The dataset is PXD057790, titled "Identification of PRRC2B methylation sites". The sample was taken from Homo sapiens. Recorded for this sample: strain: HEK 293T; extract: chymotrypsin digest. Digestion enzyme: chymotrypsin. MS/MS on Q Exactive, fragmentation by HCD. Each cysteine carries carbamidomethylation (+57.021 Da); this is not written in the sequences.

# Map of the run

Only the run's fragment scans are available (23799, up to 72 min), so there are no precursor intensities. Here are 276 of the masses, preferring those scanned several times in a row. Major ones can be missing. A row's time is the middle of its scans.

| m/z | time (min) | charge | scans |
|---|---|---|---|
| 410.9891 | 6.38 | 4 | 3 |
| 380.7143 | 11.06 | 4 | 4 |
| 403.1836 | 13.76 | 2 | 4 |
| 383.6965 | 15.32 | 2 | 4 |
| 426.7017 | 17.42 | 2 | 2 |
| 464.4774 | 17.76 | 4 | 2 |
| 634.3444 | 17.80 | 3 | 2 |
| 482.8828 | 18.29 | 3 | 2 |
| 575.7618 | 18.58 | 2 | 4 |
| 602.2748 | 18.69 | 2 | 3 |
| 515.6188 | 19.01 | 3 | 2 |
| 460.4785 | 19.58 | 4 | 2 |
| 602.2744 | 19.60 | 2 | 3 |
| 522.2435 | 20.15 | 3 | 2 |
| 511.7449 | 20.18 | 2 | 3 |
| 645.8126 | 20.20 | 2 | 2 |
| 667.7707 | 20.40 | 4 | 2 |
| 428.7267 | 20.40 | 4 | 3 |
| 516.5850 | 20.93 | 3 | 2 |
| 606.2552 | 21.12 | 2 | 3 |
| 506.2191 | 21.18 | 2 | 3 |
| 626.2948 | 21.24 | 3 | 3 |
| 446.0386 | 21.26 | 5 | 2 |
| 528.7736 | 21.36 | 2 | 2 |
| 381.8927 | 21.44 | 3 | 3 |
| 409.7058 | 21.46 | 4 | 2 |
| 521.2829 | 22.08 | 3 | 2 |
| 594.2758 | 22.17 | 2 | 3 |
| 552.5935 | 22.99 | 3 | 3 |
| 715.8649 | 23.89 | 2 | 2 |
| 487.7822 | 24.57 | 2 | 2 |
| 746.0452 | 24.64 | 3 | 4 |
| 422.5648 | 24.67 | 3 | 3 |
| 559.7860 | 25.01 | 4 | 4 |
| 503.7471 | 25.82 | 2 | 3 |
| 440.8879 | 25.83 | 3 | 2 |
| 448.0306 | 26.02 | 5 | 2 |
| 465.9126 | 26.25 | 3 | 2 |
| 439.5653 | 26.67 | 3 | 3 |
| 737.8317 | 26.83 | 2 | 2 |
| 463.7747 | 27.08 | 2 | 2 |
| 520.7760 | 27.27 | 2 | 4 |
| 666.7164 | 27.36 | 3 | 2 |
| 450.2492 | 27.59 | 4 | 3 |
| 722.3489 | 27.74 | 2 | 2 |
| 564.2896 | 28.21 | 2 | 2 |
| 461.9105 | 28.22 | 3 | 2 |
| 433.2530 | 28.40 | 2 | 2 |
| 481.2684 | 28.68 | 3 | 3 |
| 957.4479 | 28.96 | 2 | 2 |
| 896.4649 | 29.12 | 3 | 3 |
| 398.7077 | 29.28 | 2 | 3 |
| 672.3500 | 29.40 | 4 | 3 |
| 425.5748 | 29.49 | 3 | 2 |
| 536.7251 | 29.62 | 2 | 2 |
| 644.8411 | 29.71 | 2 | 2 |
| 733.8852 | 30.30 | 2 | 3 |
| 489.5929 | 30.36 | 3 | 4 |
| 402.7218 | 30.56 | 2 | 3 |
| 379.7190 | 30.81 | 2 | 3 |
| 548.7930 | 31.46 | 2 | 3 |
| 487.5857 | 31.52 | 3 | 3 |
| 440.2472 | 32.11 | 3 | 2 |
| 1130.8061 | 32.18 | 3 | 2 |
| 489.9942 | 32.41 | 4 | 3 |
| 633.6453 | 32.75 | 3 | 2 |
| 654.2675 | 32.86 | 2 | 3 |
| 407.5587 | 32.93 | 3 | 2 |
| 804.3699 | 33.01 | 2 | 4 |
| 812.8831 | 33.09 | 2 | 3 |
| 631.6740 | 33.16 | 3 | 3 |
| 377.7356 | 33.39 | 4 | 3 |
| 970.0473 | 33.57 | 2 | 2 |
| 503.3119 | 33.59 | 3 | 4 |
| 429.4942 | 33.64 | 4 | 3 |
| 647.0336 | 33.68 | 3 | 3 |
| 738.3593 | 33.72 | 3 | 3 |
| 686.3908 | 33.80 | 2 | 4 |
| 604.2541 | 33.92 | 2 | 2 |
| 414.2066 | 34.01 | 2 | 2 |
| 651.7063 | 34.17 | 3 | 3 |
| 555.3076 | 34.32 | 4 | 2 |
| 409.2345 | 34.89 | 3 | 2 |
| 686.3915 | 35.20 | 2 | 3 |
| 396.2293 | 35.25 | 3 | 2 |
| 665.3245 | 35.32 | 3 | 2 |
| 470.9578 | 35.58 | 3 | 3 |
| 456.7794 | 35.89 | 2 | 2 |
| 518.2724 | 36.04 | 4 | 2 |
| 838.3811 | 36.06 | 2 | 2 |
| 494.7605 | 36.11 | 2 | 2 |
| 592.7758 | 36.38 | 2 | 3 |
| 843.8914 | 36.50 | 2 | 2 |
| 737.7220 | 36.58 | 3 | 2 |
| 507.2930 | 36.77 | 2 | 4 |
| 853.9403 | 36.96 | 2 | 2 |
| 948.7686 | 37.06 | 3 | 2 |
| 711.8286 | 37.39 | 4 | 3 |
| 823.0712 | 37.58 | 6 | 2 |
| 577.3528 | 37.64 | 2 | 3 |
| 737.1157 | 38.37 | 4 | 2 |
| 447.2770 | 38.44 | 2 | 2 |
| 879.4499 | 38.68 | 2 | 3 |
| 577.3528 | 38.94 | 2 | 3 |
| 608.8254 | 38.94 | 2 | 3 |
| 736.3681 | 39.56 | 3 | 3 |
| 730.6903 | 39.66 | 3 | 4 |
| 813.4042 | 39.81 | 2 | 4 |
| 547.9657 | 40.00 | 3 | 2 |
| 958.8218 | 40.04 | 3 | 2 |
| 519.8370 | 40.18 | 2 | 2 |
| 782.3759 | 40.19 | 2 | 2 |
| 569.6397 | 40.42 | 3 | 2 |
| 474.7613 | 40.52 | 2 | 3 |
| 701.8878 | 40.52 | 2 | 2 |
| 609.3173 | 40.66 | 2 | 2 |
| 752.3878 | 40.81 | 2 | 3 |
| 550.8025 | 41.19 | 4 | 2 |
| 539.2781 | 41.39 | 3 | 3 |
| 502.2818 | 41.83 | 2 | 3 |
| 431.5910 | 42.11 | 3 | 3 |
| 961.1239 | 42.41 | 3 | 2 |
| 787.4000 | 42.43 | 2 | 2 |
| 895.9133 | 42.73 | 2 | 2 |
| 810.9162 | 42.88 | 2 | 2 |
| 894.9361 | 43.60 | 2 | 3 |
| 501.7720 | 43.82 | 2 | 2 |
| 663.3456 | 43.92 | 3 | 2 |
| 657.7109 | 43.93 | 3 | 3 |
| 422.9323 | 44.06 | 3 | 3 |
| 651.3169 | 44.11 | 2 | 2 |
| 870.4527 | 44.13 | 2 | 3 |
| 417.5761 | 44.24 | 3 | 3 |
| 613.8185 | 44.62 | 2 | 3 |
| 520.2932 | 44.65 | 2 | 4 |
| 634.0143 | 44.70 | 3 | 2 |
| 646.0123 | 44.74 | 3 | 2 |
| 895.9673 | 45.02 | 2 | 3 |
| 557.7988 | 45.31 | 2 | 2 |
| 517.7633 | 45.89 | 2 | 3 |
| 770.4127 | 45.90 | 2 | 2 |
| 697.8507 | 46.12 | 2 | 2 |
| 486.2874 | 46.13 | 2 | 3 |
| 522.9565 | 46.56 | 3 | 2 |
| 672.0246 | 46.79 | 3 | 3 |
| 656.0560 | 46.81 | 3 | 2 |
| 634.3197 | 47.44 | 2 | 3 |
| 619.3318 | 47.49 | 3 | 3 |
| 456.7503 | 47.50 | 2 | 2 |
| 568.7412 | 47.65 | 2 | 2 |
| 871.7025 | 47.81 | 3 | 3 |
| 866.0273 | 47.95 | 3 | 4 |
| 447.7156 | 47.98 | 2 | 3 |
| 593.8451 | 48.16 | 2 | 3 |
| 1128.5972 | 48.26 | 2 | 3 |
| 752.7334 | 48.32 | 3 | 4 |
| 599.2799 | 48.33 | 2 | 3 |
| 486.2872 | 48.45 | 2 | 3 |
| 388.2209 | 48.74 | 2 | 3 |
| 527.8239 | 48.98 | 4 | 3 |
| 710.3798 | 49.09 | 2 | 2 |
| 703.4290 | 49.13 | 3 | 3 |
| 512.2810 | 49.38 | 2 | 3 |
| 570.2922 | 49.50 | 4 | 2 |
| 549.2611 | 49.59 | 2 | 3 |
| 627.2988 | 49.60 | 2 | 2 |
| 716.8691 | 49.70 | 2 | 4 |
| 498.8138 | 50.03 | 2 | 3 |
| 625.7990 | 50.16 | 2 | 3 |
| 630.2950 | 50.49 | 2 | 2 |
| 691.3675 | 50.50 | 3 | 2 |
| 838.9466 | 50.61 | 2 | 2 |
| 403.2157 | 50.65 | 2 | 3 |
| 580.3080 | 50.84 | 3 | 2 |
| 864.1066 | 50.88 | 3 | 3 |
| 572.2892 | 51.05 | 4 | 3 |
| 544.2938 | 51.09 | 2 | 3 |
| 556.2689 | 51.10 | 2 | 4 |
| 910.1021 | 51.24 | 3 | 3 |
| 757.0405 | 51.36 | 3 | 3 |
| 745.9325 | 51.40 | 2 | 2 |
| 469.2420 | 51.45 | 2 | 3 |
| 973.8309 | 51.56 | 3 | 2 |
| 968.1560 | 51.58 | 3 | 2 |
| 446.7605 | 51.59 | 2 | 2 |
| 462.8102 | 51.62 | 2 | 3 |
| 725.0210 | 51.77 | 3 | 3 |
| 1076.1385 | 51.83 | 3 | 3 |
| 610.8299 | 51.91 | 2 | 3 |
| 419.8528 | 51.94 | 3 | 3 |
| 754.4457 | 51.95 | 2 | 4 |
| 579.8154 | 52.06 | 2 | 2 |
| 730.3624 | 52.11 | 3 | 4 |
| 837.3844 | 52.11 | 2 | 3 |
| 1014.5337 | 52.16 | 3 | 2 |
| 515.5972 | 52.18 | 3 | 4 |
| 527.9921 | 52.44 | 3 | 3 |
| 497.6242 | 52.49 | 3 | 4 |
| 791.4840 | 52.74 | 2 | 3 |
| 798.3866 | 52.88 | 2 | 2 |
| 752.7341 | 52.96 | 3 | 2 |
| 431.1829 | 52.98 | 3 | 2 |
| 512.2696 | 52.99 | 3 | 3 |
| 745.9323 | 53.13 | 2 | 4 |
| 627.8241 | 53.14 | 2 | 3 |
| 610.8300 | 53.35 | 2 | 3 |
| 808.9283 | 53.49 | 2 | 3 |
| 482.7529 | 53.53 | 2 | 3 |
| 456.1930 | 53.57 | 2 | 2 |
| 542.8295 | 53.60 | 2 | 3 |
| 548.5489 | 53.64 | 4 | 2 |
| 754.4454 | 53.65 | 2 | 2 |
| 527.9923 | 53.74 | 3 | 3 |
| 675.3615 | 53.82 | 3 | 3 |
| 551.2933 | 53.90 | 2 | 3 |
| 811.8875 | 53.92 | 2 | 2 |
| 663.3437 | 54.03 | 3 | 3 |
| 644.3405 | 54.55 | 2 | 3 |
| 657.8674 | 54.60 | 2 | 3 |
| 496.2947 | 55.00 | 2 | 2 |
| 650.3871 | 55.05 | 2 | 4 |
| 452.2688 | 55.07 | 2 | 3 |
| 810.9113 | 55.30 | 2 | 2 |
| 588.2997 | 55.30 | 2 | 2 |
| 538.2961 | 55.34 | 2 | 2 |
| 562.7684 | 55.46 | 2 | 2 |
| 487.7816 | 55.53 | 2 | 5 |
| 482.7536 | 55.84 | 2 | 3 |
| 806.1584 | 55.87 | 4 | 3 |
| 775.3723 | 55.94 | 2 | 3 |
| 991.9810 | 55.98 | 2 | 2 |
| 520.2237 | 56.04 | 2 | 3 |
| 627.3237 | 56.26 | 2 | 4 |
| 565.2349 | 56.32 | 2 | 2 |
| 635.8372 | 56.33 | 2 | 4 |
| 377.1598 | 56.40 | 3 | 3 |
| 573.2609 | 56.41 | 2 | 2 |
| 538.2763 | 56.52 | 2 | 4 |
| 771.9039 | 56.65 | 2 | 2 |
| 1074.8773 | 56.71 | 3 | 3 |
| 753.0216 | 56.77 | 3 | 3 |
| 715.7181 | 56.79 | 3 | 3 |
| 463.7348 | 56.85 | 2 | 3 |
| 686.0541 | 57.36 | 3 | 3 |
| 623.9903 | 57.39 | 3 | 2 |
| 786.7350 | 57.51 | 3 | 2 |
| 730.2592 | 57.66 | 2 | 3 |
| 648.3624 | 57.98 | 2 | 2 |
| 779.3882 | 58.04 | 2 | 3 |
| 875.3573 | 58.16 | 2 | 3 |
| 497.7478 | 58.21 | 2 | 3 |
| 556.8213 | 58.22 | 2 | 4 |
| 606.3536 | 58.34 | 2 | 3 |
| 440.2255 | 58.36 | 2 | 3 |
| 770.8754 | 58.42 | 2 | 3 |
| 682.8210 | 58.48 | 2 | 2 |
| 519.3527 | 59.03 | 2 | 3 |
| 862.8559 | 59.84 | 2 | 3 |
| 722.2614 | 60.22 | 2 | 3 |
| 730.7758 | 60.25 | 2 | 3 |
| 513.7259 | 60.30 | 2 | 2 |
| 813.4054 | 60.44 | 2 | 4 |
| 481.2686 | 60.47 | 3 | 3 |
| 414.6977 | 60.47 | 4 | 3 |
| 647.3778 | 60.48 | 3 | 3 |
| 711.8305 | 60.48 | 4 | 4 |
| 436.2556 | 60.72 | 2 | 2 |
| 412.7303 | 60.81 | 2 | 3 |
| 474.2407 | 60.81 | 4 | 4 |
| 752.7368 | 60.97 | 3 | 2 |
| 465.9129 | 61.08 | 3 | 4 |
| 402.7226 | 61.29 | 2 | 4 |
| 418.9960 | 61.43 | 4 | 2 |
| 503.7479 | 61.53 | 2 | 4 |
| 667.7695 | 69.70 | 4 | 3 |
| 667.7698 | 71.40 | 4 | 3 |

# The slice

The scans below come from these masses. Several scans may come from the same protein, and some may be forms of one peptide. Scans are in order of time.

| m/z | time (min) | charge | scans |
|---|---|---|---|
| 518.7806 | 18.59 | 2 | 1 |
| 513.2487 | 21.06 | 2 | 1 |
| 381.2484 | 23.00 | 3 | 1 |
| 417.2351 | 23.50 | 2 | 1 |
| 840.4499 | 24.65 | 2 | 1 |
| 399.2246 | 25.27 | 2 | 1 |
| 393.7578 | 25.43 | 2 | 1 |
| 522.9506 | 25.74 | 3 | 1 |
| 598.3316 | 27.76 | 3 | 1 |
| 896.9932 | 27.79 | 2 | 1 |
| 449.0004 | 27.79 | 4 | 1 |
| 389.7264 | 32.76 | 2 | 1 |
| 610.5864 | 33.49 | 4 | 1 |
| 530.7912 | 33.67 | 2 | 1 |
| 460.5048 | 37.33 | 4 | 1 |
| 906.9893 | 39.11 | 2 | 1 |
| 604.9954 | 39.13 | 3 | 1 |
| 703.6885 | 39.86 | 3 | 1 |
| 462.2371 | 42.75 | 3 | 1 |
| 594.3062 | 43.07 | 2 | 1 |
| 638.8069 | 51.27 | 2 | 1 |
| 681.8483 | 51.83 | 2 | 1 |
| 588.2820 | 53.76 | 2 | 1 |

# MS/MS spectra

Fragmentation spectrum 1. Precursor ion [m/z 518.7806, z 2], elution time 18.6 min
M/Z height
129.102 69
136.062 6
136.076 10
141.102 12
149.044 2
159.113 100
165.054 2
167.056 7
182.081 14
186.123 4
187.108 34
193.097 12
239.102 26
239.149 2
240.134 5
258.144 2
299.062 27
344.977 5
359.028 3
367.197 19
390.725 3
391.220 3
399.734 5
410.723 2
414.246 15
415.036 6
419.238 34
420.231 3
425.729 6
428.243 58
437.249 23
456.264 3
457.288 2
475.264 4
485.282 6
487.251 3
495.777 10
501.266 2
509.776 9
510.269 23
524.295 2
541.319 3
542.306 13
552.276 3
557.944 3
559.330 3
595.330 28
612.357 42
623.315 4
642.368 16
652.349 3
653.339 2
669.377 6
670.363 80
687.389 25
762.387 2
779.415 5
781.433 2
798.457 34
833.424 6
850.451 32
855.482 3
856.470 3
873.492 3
Candidate peptides:
1. SVARAGQKGY [secure, 99%]
From: Large ribosomal subunit protein uL3 (RPL3, P39023)
Fragment matches:
159.113	a2
670.363	b7
428.243	b9^2
798.457	b8
419.238	b9-H2O^2
187.108	b2
850.451	y8
239.102	y2
510.269	prec-NH3^2
367.197	y3
642.368	a7
414.246	b4
182.081	y1
542.306	b6
136.076	Y immonium
509.776	prec-H2O^2
425.729	y8^2
833.424	y8-NH3
485.282	b5
240.134	b3-H2O
399.734	b8^2
779.415	y7
623.315	y6
186.123	int(KG)
475.264	y9^2
855.482	b9
391.220	b8-NH3^2
390.725	b8-H2O^2
652.349	b7-H2O
552.276	y5
524.295	b6-H2O
457.288	a5
258.144	b3
781.433	b8-NH3
762.387	y7-NH3
653.339	b7-NH3

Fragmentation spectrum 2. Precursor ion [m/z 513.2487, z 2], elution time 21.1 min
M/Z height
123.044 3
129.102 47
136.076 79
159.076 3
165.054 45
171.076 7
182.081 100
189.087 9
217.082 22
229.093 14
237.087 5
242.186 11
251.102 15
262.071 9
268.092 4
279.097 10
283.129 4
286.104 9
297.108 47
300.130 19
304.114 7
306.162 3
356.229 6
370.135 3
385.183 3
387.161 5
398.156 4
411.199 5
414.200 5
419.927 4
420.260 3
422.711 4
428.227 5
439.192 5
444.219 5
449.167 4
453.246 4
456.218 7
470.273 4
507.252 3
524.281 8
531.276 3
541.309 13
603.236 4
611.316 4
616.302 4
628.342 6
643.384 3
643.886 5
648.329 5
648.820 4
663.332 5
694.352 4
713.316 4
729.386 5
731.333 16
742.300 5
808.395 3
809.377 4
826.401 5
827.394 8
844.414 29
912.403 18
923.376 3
Candidate peptides:
1. IKNNASTDY [secure, 99%]
From: Large ribosomal subunit protein uL3 (RPL3, P39023)
Fragment matches:
182.081	y1
136.076	Y immonium
297.108	y2
844.414	b8
217.082	int(TD)
300.130	int(NNA)
912.403	y8
229.093	int(NN)
541.309	b5
242.186	b2
279.097	y2-H2O
286.104	int(STD-H2O)
189.087	int(ST)
524.281	b5-NH3
827.394	b8-NH3
171.076	int(ST-H2O)
304.114	int(STD)
628.342	b6
356.229	b3
387.161	int(NNAS)
729.386	b7
826.401	b8-H2O
428.227	int(KNNA)
414.200	b8-NH3^2
470.273	b4
422.711	b8^2
453.246	b4-NH3
611.316	b6-NH3
398.156	y3
159.076	int(AS)
306.162	b6-NH3^2

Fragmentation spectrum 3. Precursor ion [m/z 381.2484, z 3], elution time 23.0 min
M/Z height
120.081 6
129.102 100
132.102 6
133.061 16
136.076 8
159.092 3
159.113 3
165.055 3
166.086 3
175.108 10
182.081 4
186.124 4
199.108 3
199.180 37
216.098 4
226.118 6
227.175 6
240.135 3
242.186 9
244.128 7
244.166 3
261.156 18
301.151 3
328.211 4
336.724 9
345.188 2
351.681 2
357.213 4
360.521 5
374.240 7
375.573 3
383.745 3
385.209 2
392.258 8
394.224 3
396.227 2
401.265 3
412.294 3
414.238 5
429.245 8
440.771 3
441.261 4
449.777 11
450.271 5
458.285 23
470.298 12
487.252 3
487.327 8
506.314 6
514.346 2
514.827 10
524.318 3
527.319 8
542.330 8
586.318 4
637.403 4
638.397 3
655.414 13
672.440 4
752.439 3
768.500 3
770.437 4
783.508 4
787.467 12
Candidate peptides:
1. LIKDGKLIKN [secure, 99%]
From: Large ribosomal subunit protein uL3 (RPL3, P39023)
Fragment matches:
199.180	a2
458.285	y8^2
261.156	y2
133.061	y1
655.414	b6
470.298	b4
787.467	y7
514.827	y9^2
336.724	y6^2
242.186	int(IK)
487.327	y4
527.319	b5
429.245	int(KDGK)
374.240	y3
244.128	y2-NH3
506.314	y9-NH3^2
227.175	b2
414.238	int(IKDG)
328.211	b6^2
186.124	int(GK)
672.440	y6
637.403	b6-H2O
357.213	y3-NH3
770.437	y7-NH3
768.500	b7
301.151	int(KDG)
375.573	prec-NH3^3
412.294	int(GKLI)
244.166	y4^2

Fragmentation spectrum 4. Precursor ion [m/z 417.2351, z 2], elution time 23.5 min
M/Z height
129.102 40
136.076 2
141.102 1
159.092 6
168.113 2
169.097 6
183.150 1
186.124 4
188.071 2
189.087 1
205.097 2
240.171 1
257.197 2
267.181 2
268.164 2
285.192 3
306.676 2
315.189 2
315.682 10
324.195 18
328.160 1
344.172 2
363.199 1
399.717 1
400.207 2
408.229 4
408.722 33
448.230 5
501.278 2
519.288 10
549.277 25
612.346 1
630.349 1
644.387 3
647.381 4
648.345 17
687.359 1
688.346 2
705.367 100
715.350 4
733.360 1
Candidate peptides:
1. KGVTSRW [secure, 99%]
From: Large ribosomal subunit protein uL3 (RPL3, P39023) (or a close relative)
Fragment matches:
705.367	y6
408.722	prec-NH3^2
549.277	y4
648.345	y5
169.097	b2-NH3
159.092	W immonium
448.230	y3
408.229	prec-H2O^2
186.124	b2
285.192	b3
315.189	b6^2
268.164	b3-NH3
688.346	y6-NH3
168.113	b2-H2O
344.172	y2-NH3
267.181	b3-H2O
257.197	a3
205.097	y1
306.676	b6-NH3^2
687.359	y6-H2O
612.346	b6-NH3
189.087	int(TS)

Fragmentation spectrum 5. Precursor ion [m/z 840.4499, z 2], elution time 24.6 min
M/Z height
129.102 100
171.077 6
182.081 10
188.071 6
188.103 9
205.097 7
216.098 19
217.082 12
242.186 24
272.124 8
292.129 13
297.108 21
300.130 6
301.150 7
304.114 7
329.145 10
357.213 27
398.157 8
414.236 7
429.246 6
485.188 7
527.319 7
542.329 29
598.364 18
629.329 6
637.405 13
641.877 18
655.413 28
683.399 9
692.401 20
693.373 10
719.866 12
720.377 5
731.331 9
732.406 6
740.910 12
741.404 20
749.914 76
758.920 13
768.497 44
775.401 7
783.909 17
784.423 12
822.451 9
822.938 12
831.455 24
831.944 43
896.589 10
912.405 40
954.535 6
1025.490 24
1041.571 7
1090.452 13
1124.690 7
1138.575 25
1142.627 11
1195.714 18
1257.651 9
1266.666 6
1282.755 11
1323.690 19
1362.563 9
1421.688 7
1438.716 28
Relative to scan 2, this peptide measures about 654.40 Da heavier. Recurring here: that scan's b2, y1, y2, y3 and y8. Moved by the same mass, divided by the ion's charge: scan 2's b5 to 1195.714 (b11 here), b6 to 1282.755 (b12 here), b8^2 to 749.914 (b14^2 here).
Candidate peptides:
1. IKDGKLIKNNASTDY [secure, 99%]
From: Large ribosomal subunit protein uL3 (RPL3, P39023)
Fragment matches:
749.914	b14^2
768.497	b7
831.944	prec-NH3^2
912.405	y8
542.329	b5
1438.716	y13
655.413	b6
357.213	b3
1138.575	y10
242.186	b2
1025.490	y9
297.108	y2
692.401	b13^2
741.404	b14-NH3^2
1323.690	y12
598.364	b11^2
641.877	b12^2
1195.714	b11
783.909	y14^2
637.405	b6-H2O
217.082	int(TD)
719.866	y13^2
740.910	b14-H2O^2
1282.755	b12
182.081	y1
896.589	b8
683.399	b13-H2O^2
398.157	y3
414.236	b4
485.188	y4
1421.688	y13-NH3
304.114	int(STD)
775.401	y14-NH3^2
301.150	int(KDG)
1266.666	y11
300.130	int(NNA)
429.246	int(KDGK)

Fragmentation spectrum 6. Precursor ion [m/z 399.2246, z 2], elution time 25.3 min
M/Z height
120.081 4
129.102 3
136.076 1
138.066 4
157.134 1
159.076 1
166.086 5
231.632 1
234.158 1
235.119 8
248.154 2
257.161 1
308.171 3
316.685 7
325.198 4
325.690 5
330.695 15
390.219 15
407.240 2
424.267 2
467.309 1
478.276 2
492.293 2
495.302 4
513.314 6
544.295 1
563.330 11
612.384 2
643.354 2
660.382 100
Candidate peptides:
1. HPARVAF [secure, 99%]
From: Large ribosomal subunit protein uL3 (RPL3, P39023)
Fragment matches:
660.382	y6
390.219	prec-H2O^2
330.695	y6^2
563.330	y5
235.119	b2
316.685	b6^2
166.086	y1
325.198	int(PAR)
495.302	int(PARVA)
120.081	F immonium
308.171	b6-NH3^2
492.293	y4
424.267	int(PARV)
643.354	y6-NH3
231.632	b4^2
544.295	b5-NH3

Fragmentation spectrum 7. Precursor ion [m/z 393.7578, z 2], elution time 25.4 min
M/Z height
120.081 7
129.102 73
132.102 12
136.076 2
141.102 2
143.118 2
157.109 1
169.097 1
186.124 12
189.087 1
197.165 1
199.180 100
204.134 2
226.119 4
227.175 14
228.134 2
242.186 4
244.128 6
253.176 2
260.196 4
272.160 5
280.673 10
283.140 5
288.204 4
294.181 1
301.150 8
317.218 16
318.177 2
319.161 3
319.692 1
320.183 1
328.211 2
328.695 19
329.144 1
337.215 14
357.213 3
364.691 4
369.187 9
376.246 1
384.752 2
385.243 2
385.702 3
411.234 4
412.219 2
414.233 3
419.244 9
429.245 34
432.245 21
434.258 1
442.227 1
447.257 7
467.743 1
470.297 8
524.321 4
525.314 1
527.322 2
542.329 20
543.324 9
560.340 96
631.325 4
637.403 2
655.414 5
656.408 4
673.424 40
Against scan 3, the neutral mass is about 355.22 Da lighter. The peaks in common include scan 3's b2, b4, b5, b6 and b6^2. Moved by the same mass, divided by the ion's charge: that scan's y4 to 132.102 (y1 here), y6 to 317.218 (y3 here), y7 to 432.245 (y4 here), y8^2 to 280.673 (y5^2 here), y9^2 to 337.215 (y6^2 here).
Candidate peptides:
1. LIKDGKL [secure, 99%]
From: Large ribosomal subunit protein uL3 (RPL3, P39023)
Fragment matches:
199.180	a2
560.340	y5
673.424	y6
429.245	int(KDGK)
432.245	y4
542.329	y5-H2O
317.218	y3
337.215	y6^2
227.175	b2
186.124	int(GK)
132.102	y1
280.673	y5^2
301.150	int(KDG)
470.297	b4
244.128	int(KD)
655.414	b6
272.160	y5-NH3^2
260.196	y2
242.186	y2-H2O
357.213	int(IKD)
414.233	y4-H2O
385.243	prec-NH3^2
328.211	b6^2
527.322	b5
637.403	b6-H2O
384.752	prec-H2O^2

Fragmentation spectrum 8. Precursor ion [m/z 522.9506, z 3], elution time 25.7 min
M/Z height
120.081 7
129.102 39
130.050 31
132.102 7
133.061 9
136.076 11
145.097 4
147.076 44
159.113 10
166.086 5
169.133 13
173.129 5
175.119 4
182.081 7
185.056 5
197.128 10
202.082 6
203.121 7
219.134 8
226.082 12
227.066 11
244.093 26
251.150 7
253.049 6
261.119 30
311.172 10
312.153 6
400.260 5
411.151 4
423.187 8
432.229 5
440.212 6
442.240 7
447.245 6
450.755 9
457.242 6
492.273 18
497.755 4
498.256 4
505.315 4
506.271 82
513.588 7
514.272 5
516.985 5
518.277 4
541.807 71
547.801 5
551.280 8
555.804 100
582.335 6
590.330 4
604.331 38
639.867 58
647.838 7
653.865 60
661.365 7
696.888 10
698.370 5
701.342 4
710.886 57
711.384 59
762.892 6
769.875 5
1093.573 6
Candidate peptides:
1. ARERLEQQVPVNQ [secure, 99%]
From: Large ribosomal subunit protein uL3 (RPL3, P39023)
Fragment matches:
555.804	b9^2
506.271	b8^2
653.865	b11^2
711.384	b12^2 isotope
710.886	b12^2
147.076	y1
604.331	b10^2
130.050	y1-NH3
261.119	y2
244.093	y2-NH3
169.133	int(VP-CO)
197.128	int(VP)
311.172	int(PVN)
442.240	b7^2
440.212	y4-NH3
457.242	y4
1093.573	b9-NH3
498.256	b8-NH3^2 isotope
497.755	b8-NH3^2

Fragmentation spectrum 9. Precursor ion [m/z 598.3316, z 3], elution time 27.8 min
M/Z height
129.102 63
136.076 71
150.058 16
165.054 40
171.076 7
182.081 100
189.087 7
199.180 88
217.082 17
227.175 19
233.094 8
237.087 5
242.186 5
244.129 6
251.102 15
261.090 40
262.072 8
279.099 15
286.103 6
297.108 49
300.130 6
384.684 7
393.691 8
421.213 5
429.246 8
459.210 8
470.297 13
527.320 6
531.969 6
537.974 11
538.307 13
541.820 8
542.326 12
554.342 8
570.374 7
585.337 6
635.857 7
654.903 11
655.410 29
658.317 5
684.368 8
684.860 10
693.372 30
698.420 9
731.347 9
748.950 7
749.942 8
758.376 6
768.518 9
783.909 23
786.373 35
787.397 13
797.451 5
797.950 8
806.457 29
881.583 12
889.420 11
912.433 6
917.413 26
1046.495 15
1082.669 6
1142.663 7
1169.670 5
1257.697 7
Against scan 5, this peptide measures about 113.09 Da heavier. Recurring here: scan 5's y1, y2 and y14^2. Shifted by that mass, divided by the ion's charge: scan 5's b3 to 470.297 (b4 here), b4 to 527.320 (b5 here), b5 to 655.410 (b6 here), b7 to 881.583 (b8 here), b11^2 to 654.903 (b12^2 here).
Candidate peptides:
1. LIKDGKLIKNNASTDY [secure, 99%]
From: Large ribosomal subunit protein uL3 (RPL3, P39023)
Fragment matches:
182.081	y1
199.180	a2
136.076	Y immonium
297.108	y2
655.410	b6
806.457	b15^2
783.909	y14^2
227.175	b2
217.082	int(TD)
279.099	y2-H2O
470.297	b4
881.583	b8
654.903	b12^2
698.420	b13^2
797.950	b15-NH3^2
429.246	int(KDGK)
189.087	int(ST)
748.950	b14^2
171.076	int(ST-H2O)
244.129	int(KD)
300.130	int(NNA)
527.320	b5
797.451	b15-H2O^2
242.186	int(IK)

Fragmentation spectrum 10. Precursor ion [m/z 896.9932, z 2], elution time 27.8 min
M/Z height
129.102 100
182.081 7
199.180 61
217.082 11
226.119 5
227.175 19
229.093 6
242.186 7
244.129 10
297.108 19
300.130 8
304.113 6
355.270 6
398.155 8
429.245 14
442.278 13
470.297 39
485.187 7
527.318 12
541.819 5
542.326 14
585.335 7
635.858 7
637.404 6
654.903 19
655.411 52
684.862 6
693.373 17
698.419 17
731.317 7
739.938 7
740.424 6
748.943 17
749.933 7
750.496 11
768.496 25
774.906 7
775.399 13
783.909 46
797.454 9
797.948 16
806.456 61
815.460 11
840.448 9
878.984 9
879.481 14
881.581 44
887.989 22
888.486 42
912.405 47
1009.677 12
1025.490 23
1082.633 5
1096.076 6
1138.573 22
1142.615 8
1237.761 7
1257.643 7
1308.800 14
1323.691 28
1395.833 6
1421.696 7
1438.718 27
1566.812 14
The same neutral mass as scan 9, at another charge and at about the same time. Shared peaks include scan 9's b8, b12^2, b13^2, b14^2, b15^2, y1, y2 and y14^2.
Candidate peptides:
1. LIKDGKLIKNNASTDY [secure, 99%]
From: Large ribosomal subunit protein uL3 (RPL3, P39023)
Fragment matches:
199.180	a2
806.456	b15^2
655.411	b6
912.405	y8
783.909	y14^2
881.581	b8
888.486	prec-NH3^2
470.297	b4
1323.691	y12
1438.718	y13
768.496	b7
1025.490	y9
887.989	prec-H2O^2
1138.573	y10
654.903	b12^2
297.108	y2
227.175	b2
698.419	b13^2
748.943	b14^2
797.948	b15-NH3^2
429.245	int(KDGK)
1566.812	y14
1308.800	b12
775.399	y14-NH3^2
527.318	b5
1009.677	b9
217.082	int(TD)
244.129	int(KD)
840.448	y15^2
797.454	b15-H2O^2
300.130	int(NNA)
398.155	y3
739.938	b14-H2O^2
242.186	int(IK)
485.187	y4
182.081	y1
1421.696	y13-NH3
1237.761	b11
774.906	y14-H2O^2
355.270	b3
1395.833	b13
740.424	b14-NH3^2
637.404	b6-H2O
304.113	int(STD)
229.093	int(NN)

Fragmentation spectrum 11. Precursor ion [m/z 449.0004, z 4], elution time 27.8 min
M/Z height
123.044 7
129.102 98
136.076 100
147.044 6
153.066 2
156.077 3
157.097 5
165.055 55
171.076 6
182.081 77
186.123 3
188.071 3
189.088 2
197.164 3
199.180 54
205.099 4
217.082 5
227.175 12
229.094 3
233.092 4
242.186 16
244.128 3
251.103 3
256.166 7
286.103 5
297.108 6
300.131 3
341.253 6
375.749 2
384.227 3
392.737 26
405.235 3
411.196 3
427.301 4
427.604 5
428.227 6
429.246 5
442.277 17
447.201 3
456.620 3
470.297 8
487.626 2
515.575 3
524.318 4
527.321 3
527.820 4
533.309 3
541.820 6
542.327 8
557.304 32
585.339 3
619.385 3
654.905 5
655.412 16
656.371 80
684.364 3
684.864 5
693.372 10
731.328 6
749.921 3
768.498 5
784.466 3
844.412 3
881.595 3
The same neutral mass as scan 9, in a different charge state and at about the same time. Recurring here: that scan's b2, b4, b5, b6, b12^2, y1 and y2.
Candidate peptides:
1. LIKDGKLIKNNASTDY [secure, 99%]
From: Large ribosomal subunit protein uL3 (RPL3, P39023)
Fragment matches:
136.076	Y immonium
182.081	y1
199.180	a2
655.412	b6
227.175	b2
470.297	b4
428.227	int(KNNA)
297.108	y2
429.246	int(KDGK)
654.905	b12^2
768.498	b7
527.321	b5
619.385	b11^2
300.131	int(NNA)
375.749	b7-H2O^2

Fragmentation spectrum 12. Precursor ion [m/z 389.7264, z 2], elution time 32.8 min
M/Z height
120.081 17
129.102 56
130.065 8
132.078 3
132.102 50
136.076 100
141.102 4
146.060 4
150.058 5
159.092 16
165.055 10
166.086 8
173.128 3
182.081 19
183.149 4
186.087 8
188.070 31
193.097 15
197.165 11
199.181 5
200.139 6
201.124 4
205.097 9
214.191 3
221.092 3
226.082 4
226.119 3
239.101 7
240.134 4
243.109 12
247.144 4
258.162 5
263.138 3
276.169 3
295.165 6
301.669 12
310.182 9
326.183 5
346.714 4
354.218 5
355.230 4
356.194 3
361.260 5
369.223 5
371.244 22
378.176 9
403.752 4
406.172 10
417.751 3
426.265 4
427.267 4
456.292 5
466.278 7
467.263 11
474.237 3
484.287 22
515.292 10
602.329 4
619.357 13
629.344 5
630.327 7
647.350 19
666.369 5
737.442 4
Candidate peptides:
1. KIGQGYL [uncertain, 45%]
From: Large ribosomal subunit protein uL3 (RPL3, P39023), if the peptide is right
Fragment matches:
136.076	Y immonium
132.102	y1
484.287	b5
647.350	b6
619.357	a6
243.109	int(GQG)
467.263	b5-NH3
406.172	int(GQGY)
466.278	b5-H2O
630.327	b6-NH3
295.165	y2
456.292	a5
629.344	b6-H2O
427.267	b4
356.194	int(IGQG)
214.191	a2

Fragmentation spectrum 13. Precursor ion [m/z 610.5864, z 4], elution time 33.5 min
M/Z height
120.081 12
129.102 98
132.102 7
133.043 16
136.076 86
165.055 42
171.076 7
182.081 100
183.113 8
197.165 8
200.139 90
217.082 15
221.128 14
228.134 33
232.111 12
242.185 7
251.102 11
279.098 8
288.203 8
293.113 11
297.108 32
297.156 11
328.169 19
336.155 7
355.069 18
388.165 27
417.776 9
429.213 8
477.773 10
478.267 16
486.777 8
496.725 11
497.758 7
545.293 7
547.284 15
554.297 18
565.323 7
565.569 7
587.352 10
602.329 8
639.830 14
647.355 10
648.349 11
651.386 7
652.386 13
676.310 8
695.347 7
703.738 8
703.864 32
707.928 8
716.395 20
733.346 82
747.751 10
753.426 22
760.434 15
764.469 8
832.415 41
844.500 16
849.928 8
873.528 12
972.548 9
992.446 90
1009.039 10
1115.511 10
Compared with scan 9, the neutral mass is about 646.34 Da heavier. Recurring here: that scan's y1 and y2. Shifted by that mass: scan 9's b2 to 873.528 (b8 here).
Candidate peptides:
1. KIGQGYLIKDGKLIKNNASTDY [probable, 90%]
From: Large ribosomal subunit protein uL3 (RPL3, P39023)
Fragment matches:
182.081	y1
136.076	Y immonium
297.108	y2
753.426	b21^3
760.434	b7
652.386	b18^3
873.528	b8
647.355	b6
707.928	b13^2
279.098	y2-H2O
764.469	b14^2
242.185	b2
651.386	b12^2

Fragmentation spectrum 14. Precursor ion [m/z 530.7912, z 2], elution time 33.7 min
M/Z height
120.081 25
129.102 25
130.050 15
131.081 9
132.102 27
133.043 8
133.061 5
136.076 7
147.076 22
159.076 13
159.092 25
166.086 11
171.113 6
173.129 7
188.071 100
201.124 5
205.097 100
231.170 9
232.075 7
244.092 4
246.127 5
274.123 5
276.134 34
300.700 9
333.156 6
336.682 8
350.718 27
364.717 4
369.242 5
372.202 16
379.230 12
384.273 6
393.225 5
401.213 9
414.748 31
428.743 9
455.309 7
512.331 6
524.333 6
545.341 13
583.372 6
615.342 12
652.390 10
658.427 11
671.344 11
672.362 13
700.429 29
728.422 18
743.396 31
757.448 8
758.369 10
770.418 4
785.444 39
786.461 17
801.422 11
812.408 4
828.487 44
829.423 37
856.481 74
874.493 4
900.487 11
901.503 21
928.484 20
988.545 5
Candidate peptides:
1. RKVACIGAW [secure, 99%]
From: Large ribosomal subunit protein uL3 (RPL3, P39023) (or a close relative)
Fragment matches:
205.097	y1
856.481	b8
828.487	a8
785.444	b7
276.134	y2
700.429	a6
159.092	W immonium
728.422	b6
615.342	b5
428.743	b8^2
757.448	a7
133.043	C(cam) immonium
455.309	b4
384.273	b3
333.156	y3
393.225	b7^2
364.717	b6^2

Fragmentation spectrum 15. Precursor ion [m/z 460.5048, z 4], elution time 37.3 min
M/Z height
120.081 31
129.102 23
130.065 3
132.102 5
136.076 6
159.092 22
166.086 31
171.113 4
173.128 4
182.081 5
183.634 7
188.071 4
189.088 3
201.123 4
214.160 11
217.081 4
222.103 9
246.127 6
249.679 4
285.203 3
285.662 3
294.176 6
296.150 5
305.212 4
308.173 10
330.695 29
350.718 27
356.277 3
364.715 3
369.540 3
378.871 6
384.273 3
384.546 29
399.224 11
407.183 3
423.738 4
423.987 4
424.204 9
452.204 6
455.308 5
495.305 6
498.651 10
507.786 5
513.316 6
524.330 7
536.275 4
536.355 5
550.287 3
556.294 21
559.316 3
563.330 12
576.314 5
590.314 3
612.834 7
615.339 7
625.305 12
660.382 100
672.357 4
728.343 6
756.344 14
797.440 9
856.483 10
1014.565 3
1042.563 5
Relative to scan 14, the neutral mass is about 778.42 Da heavier. Recurring here: scan 14's b3, b4, b5, b6^2 and b8.
Candidate peptides:
1. RKVACIGAWHPARVAF [secure, 99%]
From: Large ribosomal subunit protein uL3 (RPL3, P39023)
Fragment matches:
660.382	y6
120.081	F immonium
166.086	y1
330.695	y6^2
159.092	W immonium
556.294	y10^2
563.330	y5
399.224	y7^2
308.173	b5^2
856.483	b8
797.440	y7
183.634	b3-H2O^2
612.834	y11^2
615.339	b5
452.204	int(GAWH)
495.305	int(PARVA)
455.308	b4
1042.563	b9
171.113	int(VA)
356.277	a3
590.314	b10^2
1014.565	a9
285.203	b2
364.715	b6^2
384.273	b3

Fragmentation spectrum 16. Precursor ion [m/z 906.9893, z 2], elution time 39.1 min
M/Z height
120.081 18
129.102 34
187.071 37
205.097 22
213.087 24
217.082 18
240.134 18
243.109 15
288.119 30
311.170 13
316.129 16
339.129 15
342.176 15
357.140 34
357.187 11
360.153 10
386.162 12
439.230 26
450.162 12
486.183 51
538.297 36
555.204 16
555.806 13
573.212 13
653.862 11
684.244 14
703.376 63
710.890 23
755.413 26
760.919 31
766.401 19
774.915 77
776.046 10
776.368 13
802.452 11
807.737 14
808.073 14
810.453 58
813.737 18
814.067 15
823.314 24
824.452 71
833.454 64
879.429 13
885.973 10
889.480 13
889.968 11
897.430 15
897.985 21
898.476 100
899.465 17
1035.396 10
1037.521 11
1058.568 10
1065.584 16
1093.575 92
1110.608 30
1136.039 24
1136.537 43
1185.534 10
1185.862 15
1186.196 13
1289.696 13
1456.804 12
Against scan 8, this peptide measures about 246.13 Da heavier. Shared peaks include scan 8's b9^2, b11^2 and b12^2. Moved by the same mass: that scan's y4 to 703.376 (y6 here).
Candidate peptides:
1. ARERLEQQVPVNQVF [secure, 99%]
From: Large ribosomal subunit protein uL3 (RPL3, P39023)
Fragment matches:
898.476	prec-NH3^2
1093.575	b9-NH3
774.915	b13^2
824.452	b14^2
703.376	y6
538.297	int(PVNQV)
1110.608	b9
439.230	int(PVNQ)
755.413	b6
710.890	b12^2
897.985	prec-H2O^2
766.401	b13-NH3^2
120.081	F immonium
342.176	int(VNQ)
311.170	int(PVN)
1289.696	b11-NH3
555.806	b9^2
1456.804	y12
357.187	b3
802.452	y7
653.862	b11^2
1058.568	y9

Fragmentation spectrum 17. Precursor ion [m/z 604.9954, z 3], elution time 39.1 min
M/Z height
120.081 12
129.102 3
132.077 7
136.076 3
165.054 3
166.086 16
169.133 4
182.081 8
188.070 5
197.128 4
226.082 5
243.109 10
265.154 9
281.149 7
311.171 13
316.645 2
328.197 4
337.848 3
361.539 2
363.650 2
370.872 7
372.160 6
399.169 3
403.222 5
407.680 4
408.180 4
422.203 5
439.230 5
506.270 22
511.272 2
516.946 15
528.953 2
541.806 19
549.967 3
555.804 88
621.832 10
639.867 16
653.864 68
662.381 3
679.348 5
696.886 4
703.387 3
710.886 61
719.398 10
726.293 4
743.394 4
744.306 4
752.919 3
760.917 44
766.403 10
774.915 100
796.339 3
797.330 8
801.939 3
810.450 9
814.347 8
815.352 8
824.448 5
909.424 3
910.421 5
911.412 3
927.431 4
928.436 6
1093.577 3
Same neutral mass as scan 16, in a different charge state and at about the same time. Recurring here: scan 16's b9^2, b11^2, b12^2, b13^2 and b14^2.
Candidate peptides:
1. ARERLEQQVPVNQVF [probable, 90%]
From: Large ribosomal subunit protein uL3 (RPL3, P39023)
Fragment matches:
774.915	b13^2
555.804	b9^2
653.864	b11^2
710.886	b12^2
506.270	b8^2
166.086	y1
311.171	int(PVN)
120.081	F immonium
243.109	int(NQ)
766.403	b13-NH3^2
265.154	y2
439.230	int(PVNQ)
824.448	b14^2
169.133	int(VP-CO)
197.128	int(VP)
1093.577	b9-NH3

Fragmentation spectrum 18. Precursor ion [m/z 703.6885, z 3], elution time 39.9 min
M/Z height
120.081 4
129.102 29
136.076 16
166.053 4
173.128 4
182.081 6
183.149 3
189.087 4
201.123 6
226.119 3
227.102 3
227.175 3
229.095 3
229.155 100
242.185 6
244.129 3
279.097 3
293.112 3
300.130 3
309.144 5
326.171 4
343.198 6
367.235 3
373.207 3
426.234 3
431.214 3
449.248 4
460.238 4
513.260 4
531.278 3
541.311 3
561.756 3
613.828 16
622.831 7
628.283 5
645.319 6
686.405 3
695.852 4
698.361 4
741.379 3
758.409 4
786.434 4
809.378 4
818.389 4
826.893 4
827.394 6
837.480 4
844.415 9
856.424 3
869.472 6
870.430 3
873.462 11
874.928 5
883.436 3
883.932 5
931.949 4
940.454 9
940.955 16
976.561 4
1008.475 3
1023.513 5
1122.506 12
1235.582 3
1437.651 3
Candidate peptides:
1. IKNNASTDYDLSDKSINPL selected as M+1 [secure, 99%]
From: Large ribosomal subunit protein uL3 (RPL3, P39023)
Fragment matches:
229.155	y2
940.955	b17^2 isotope
136.076	Y immonium
1122.506	b10
873.462	y8
844.415	b8
940.454	b17^2
242.185	b2
827.394	b8-NH3
343.198	y3
201.123	int(LS)
883.932	b16^2 isotope
874.928	b16-NH3^2
826.893	b15^2
173.128	int(LS-CO)
326.171	y3-NH3
931.949	b17-NH3^2
786.434	y7
189.087	int(ST)
229.095	int(NN)
541.311	b5
1437.651	b13
279.097	int(DY)
883.436	b16^2
300.130	int(NNA)
561.756	b10^2
244.129	int(DK)
1235.582	b11

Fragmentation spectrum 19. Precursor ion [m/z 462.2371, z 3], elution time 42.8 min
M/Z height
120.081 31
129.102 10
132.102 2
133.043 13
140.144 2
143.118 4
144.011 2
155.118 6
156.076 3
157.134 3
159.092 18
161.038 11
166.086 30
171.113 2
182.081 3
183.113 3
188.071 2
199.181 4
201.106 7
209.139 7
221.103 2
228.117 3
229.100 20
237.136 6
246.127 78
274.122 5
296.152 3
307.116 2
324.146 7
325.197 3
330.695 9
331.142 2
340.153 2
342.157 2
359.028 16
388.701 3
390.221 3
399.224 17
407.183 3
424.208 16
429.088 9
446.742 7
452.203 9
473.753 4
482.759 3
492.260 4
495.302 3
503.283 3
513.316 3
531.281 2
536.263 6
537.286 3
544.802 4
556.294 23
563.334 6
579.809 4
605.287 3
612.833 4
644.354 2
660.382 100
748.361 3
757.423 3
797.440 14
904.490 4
Relative to scan 15, this peptide measures about 454.30 Da lighter. Shared peaks include scan 15's y1, y5, y6, y6^2, y7, y7^2, y10^2 and y11^2.
Candidate peptides:
1. CIGAWHPARVAF [secure, 99%]
From: Large ribosomal subunit protein uL3 (RPL3, P39023)
Fragment matches:
660.382	y6
246.127	a2
120.081	F immonium
166.086	y1
556.294	y10^2
159.092	W immonium
399.224	y7^2
797.440	y7
133.043	a1
452.203	int(GAWH)
330.695	y6^2
324.146	int(WH)
563.334	y5
274.122	b2
143.118	int(IG-CO)
492.260	y8^2
612.833	y11^2
495.302	int(PARVA)
296.152	int(WH-CO)
325.197	int(PAR)
171.113	int(IG)
331.142	b3

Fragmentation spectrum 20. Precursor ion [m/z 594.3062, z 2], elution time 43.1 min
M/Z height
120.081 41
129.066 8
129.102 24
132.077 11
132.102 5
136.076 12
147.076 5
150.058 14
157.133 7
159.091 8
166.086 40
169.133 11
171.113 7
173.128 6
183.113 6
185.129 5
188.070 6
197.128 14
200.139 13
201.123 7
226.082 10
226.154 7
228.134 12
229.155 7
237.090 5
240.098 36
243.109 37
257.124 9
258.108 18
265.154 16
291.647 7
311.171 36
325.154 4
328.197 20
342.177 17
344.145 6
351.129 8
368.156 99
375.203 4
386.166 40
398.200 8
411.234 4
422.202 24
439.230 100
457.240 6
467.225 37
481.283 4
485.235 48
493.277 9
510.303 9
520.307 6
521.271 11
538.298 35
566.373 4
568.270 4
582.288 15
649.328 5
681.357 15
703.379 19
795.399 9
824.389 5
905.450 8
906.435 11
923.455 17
Candidate peptides:
1. EQQVPVNQVF [secure, 99%]
From: Large ribosomal subunit protein uL3 (RPL3, P39023)
Fragment matches:
439.230	int(PVNQ)
368.156	b3-H2O
485.235	b4
120.081	F immonium
166.086	y1
386.166	b3
467.225	b4-H2O
243.109	int(NQ)
311.171	int(PVN)
240.098	b2-H2O
538.298	int(PVNQV)
703.379	y6
258.108	b2
923.455	b8
342.177	int(VNQ)
265.154	y2
681.357	b6
582.288	b5
197.128	int(VP)
200.139	int(QV-CO)
228.134	int(QV)
906.435	b8-NH3
169.133	int(VP-CO)
795.399	b7
257.124	int(QQ)
905.450	b8-H2O
457.240	a4
375.203	y3-H2O

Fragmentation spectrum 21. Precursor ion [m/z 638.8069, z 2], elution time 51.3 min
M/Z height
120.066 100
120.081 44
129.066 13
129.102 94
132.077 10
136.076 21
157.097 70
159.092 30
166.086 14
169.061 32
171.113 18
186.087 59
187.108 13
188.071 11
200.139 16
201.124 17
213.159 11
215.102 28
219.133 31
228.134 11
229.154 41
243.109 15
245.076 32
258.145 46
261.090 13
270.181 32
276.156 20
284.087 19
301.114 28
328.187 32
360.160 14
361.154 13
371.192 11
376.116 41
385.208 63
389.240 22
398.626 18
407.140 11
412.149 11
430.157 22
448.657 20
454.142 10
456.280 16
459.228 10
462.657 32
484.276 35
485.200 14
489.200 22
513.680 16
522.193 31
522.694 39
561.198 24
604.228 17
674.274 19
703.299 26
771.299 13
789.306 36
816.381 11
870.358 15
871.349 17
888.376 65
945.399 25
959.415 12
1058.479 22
Candidate peptides:
1. GQDEMIDVIGVT [secure, 99%]
From: Large ribosomal subunit protein uL3 (RPL3, P39023)
Fragment matches:
120.066	y1
888.376	b8
385.208	int(DVIG)
186.087	b2
258.145	y3-H2O
376.116	int(DEM)
789.306	b7
270.181	int(VIG)
328.187	int(IDV)
169.061	b2-NH3
219.133	y2
301.114	b3
561.198	b5
1058.479	b10
389.240	y4
430.157	b4
489.200	int(DEMI)
276.156	y3
674.274	b6
284.087	b3-NH3
871.349	b8-NH3
201.124	y2-H2O
870.358	b8-H2O
360.160	int(MID)
771.299	b7-H2O
412.149	b4-H2O
459.228	int(MIDV)

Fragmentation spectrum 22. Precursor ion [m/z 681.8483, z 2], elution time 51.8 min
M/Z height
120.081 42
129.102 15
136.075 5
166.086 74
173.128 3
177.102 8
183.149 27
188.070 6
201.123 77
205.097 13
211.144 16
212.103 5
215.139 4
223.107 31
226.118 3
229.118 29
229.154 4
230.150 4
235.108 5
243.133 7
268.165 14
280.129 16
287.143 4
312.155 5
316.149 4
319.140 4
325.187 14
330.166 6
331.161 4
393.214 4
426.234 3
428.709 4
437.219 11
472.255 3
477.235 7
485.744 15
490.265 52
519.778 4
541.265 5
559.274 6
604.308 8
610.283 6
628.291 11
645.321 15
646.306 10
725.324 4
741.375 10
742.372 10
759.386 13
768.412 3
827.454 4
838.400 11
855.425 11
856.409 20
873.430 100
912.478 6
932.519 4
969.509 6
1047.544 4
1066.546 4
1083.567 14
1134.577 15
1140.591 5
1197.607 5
Candidate peptides:
1. DLSDKSINPLGGF [secure, 99%]
From: Large ribosomal subunit protein uL3 (RPL3, P39023)
Fragment matches:
873.430	b8
201.123	a2
166.086	y1
490.265	y5
120.081	F immonium
223.107	y2
229.118	b2
183.149	int(PL-CO)
856.409	b8-NH3
280.129	y3
211.144	int(PL)
1134.577	y11
485.744	b9^2
325.187	int(INP)
268.165	int(PLG)
1083.567	b10
759.386	b7
205.097	y2-H2O
437.219	b8^2
628.291	b6-H2O
855.425	b8-H2O
646.306	b6
741.375	b7-H2O
604.308	y6
477.235	b9-NH3^2
559.274	b5
1140.591	b11
1197.607	b12
541.265	b5-H2O
212.103	int(NP)
1047.544	y10
331.161	int(SDK)
1066.546	b10-NH3
428.709	b8-NH3^2
316.149	b3
932.519	y9
393.214	y4

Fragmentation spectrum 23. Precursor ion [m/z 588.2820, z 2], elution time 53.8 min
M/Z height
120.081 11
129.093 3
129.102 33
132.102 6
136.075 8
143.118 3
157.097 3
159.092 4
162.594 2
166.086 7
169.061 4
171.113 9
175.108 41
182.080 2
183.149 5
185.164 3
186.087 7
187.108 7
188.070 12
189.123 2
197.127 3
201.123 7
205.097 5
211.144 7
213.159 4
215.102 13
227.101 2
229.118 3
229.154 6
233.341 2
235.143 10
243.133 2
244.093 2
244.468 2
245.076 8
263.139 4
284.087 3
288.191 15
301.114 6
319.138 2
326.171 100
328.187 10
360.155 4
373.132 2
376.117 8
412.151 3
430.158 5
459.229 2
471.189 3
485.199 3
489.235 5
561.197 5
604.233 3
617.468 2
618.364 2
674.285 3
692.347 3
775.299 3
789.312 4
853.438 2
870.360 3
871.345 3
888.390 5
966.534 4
Compared with scan 21, the neutral mass is about 101.05 Da lighter. The peaks in common include scan 21's b2, b3, b4, b5, b6, b7 and b8. Moved by the same mass: scan 21's y3 to 175.108 (y2 here), y4 to 288.191 (y3 here).
Candidate peptides:
1. GQDEMIDVIGV [secure, 99%]
From: Large ribosomal subunit protein uL3 (RPL3, P39023)
Fragment matches:
175.108	y2
288.191	y3
328.187	int(IDV)
376.117	int(DEM)
186.087	b2
301.114	b3
888.390	b8
561.197	b5
430.158	b4
789.312	b7
169.061	b2-NH3
157.097	y2-H2O
674.285	b6
284.087	b3-NH3
870.360	b8-H2O
412.151	b4-H2O
871.345	b8-NH3
459.229	int(MIDV)

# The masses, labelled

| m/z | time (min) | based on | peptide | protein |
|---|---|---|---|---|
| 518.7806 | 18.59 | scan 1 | SVARAGQKGY | RPL3 |
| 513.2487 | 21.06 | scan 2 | IKNNASTDY | RPL3 |
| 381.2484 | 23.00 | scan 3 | LIKDGKLIKN | RPL3 |
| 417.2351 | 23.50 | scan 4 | KGVTSRW | RPL3 (or a close relative) |
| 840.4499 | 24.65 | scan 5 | IKDGKLIKNNASTDY | RPL3 |
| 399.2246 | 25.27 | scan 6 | HPARVAF | RPL3 |
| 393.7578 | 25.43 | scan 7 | LIKDGKL | RPL3 |
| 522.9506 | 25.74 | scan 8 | ARERLEQQVPVNQ | RPL3 |
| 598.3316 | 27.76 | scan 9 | LIKDGKLIKNNASTDY | RPL3 |
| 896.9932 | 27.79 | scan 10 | LIKDGKLIKNNASTDY | RPL3 |
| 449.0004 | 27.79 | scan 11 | LIKDGKLIKNNASTDY | RPL3 |
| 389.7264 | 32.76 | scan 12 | KIGQGYL (only a guess) | RPL3, if the peptide is right |
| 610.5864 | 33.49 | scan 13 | KIGQGYLIKDGKLIKNNASTDY | RPL3 |
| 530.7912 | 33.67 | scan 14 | RKVACIGAW | RPL3 (or a close relative) |
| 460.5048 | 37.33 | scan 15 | RKVACIGAWHPARVAF | RPL3 |
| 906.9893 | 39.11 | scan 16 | ARERLEQQVPVNQVF | RPL3 |
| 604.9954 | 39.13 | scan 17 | ARERLEQQVPVNQVF | RPL3 |
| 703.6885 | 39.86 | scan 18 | IKNNASTDYDLSDKSINPL selected as M+1 | RPL3 |
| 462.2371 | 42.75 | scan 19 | CIGAWHPARVAF | RPL3 |
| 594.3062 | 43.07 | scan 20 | EQQVPVNQVF | RPL3 |
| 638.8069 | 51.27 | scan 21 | GQDEMIDVIGVT | RPL3 |
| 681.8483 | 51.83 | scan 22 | DLSDKSINPLGGF | RPL3 |
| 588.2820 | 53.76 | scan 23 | GQDEMIDVIGV | RPL3 |

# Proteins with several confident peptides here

- Scans 1, 2, 3, 4, 5, 6, 7, 8, 9, 10, 11, 13, 14, 15, 16, 17, 18, 19, 20, 21, 22 and 23: 19 peptides of Large ribosomal subunit protein uL3 (RPL3, P39023). These scans cover residues 197-223, 229-235, 249-274 and 286-320 of its 403 residues. 2 of the peptides could also come from a close relative. Scan 12 may belong here too.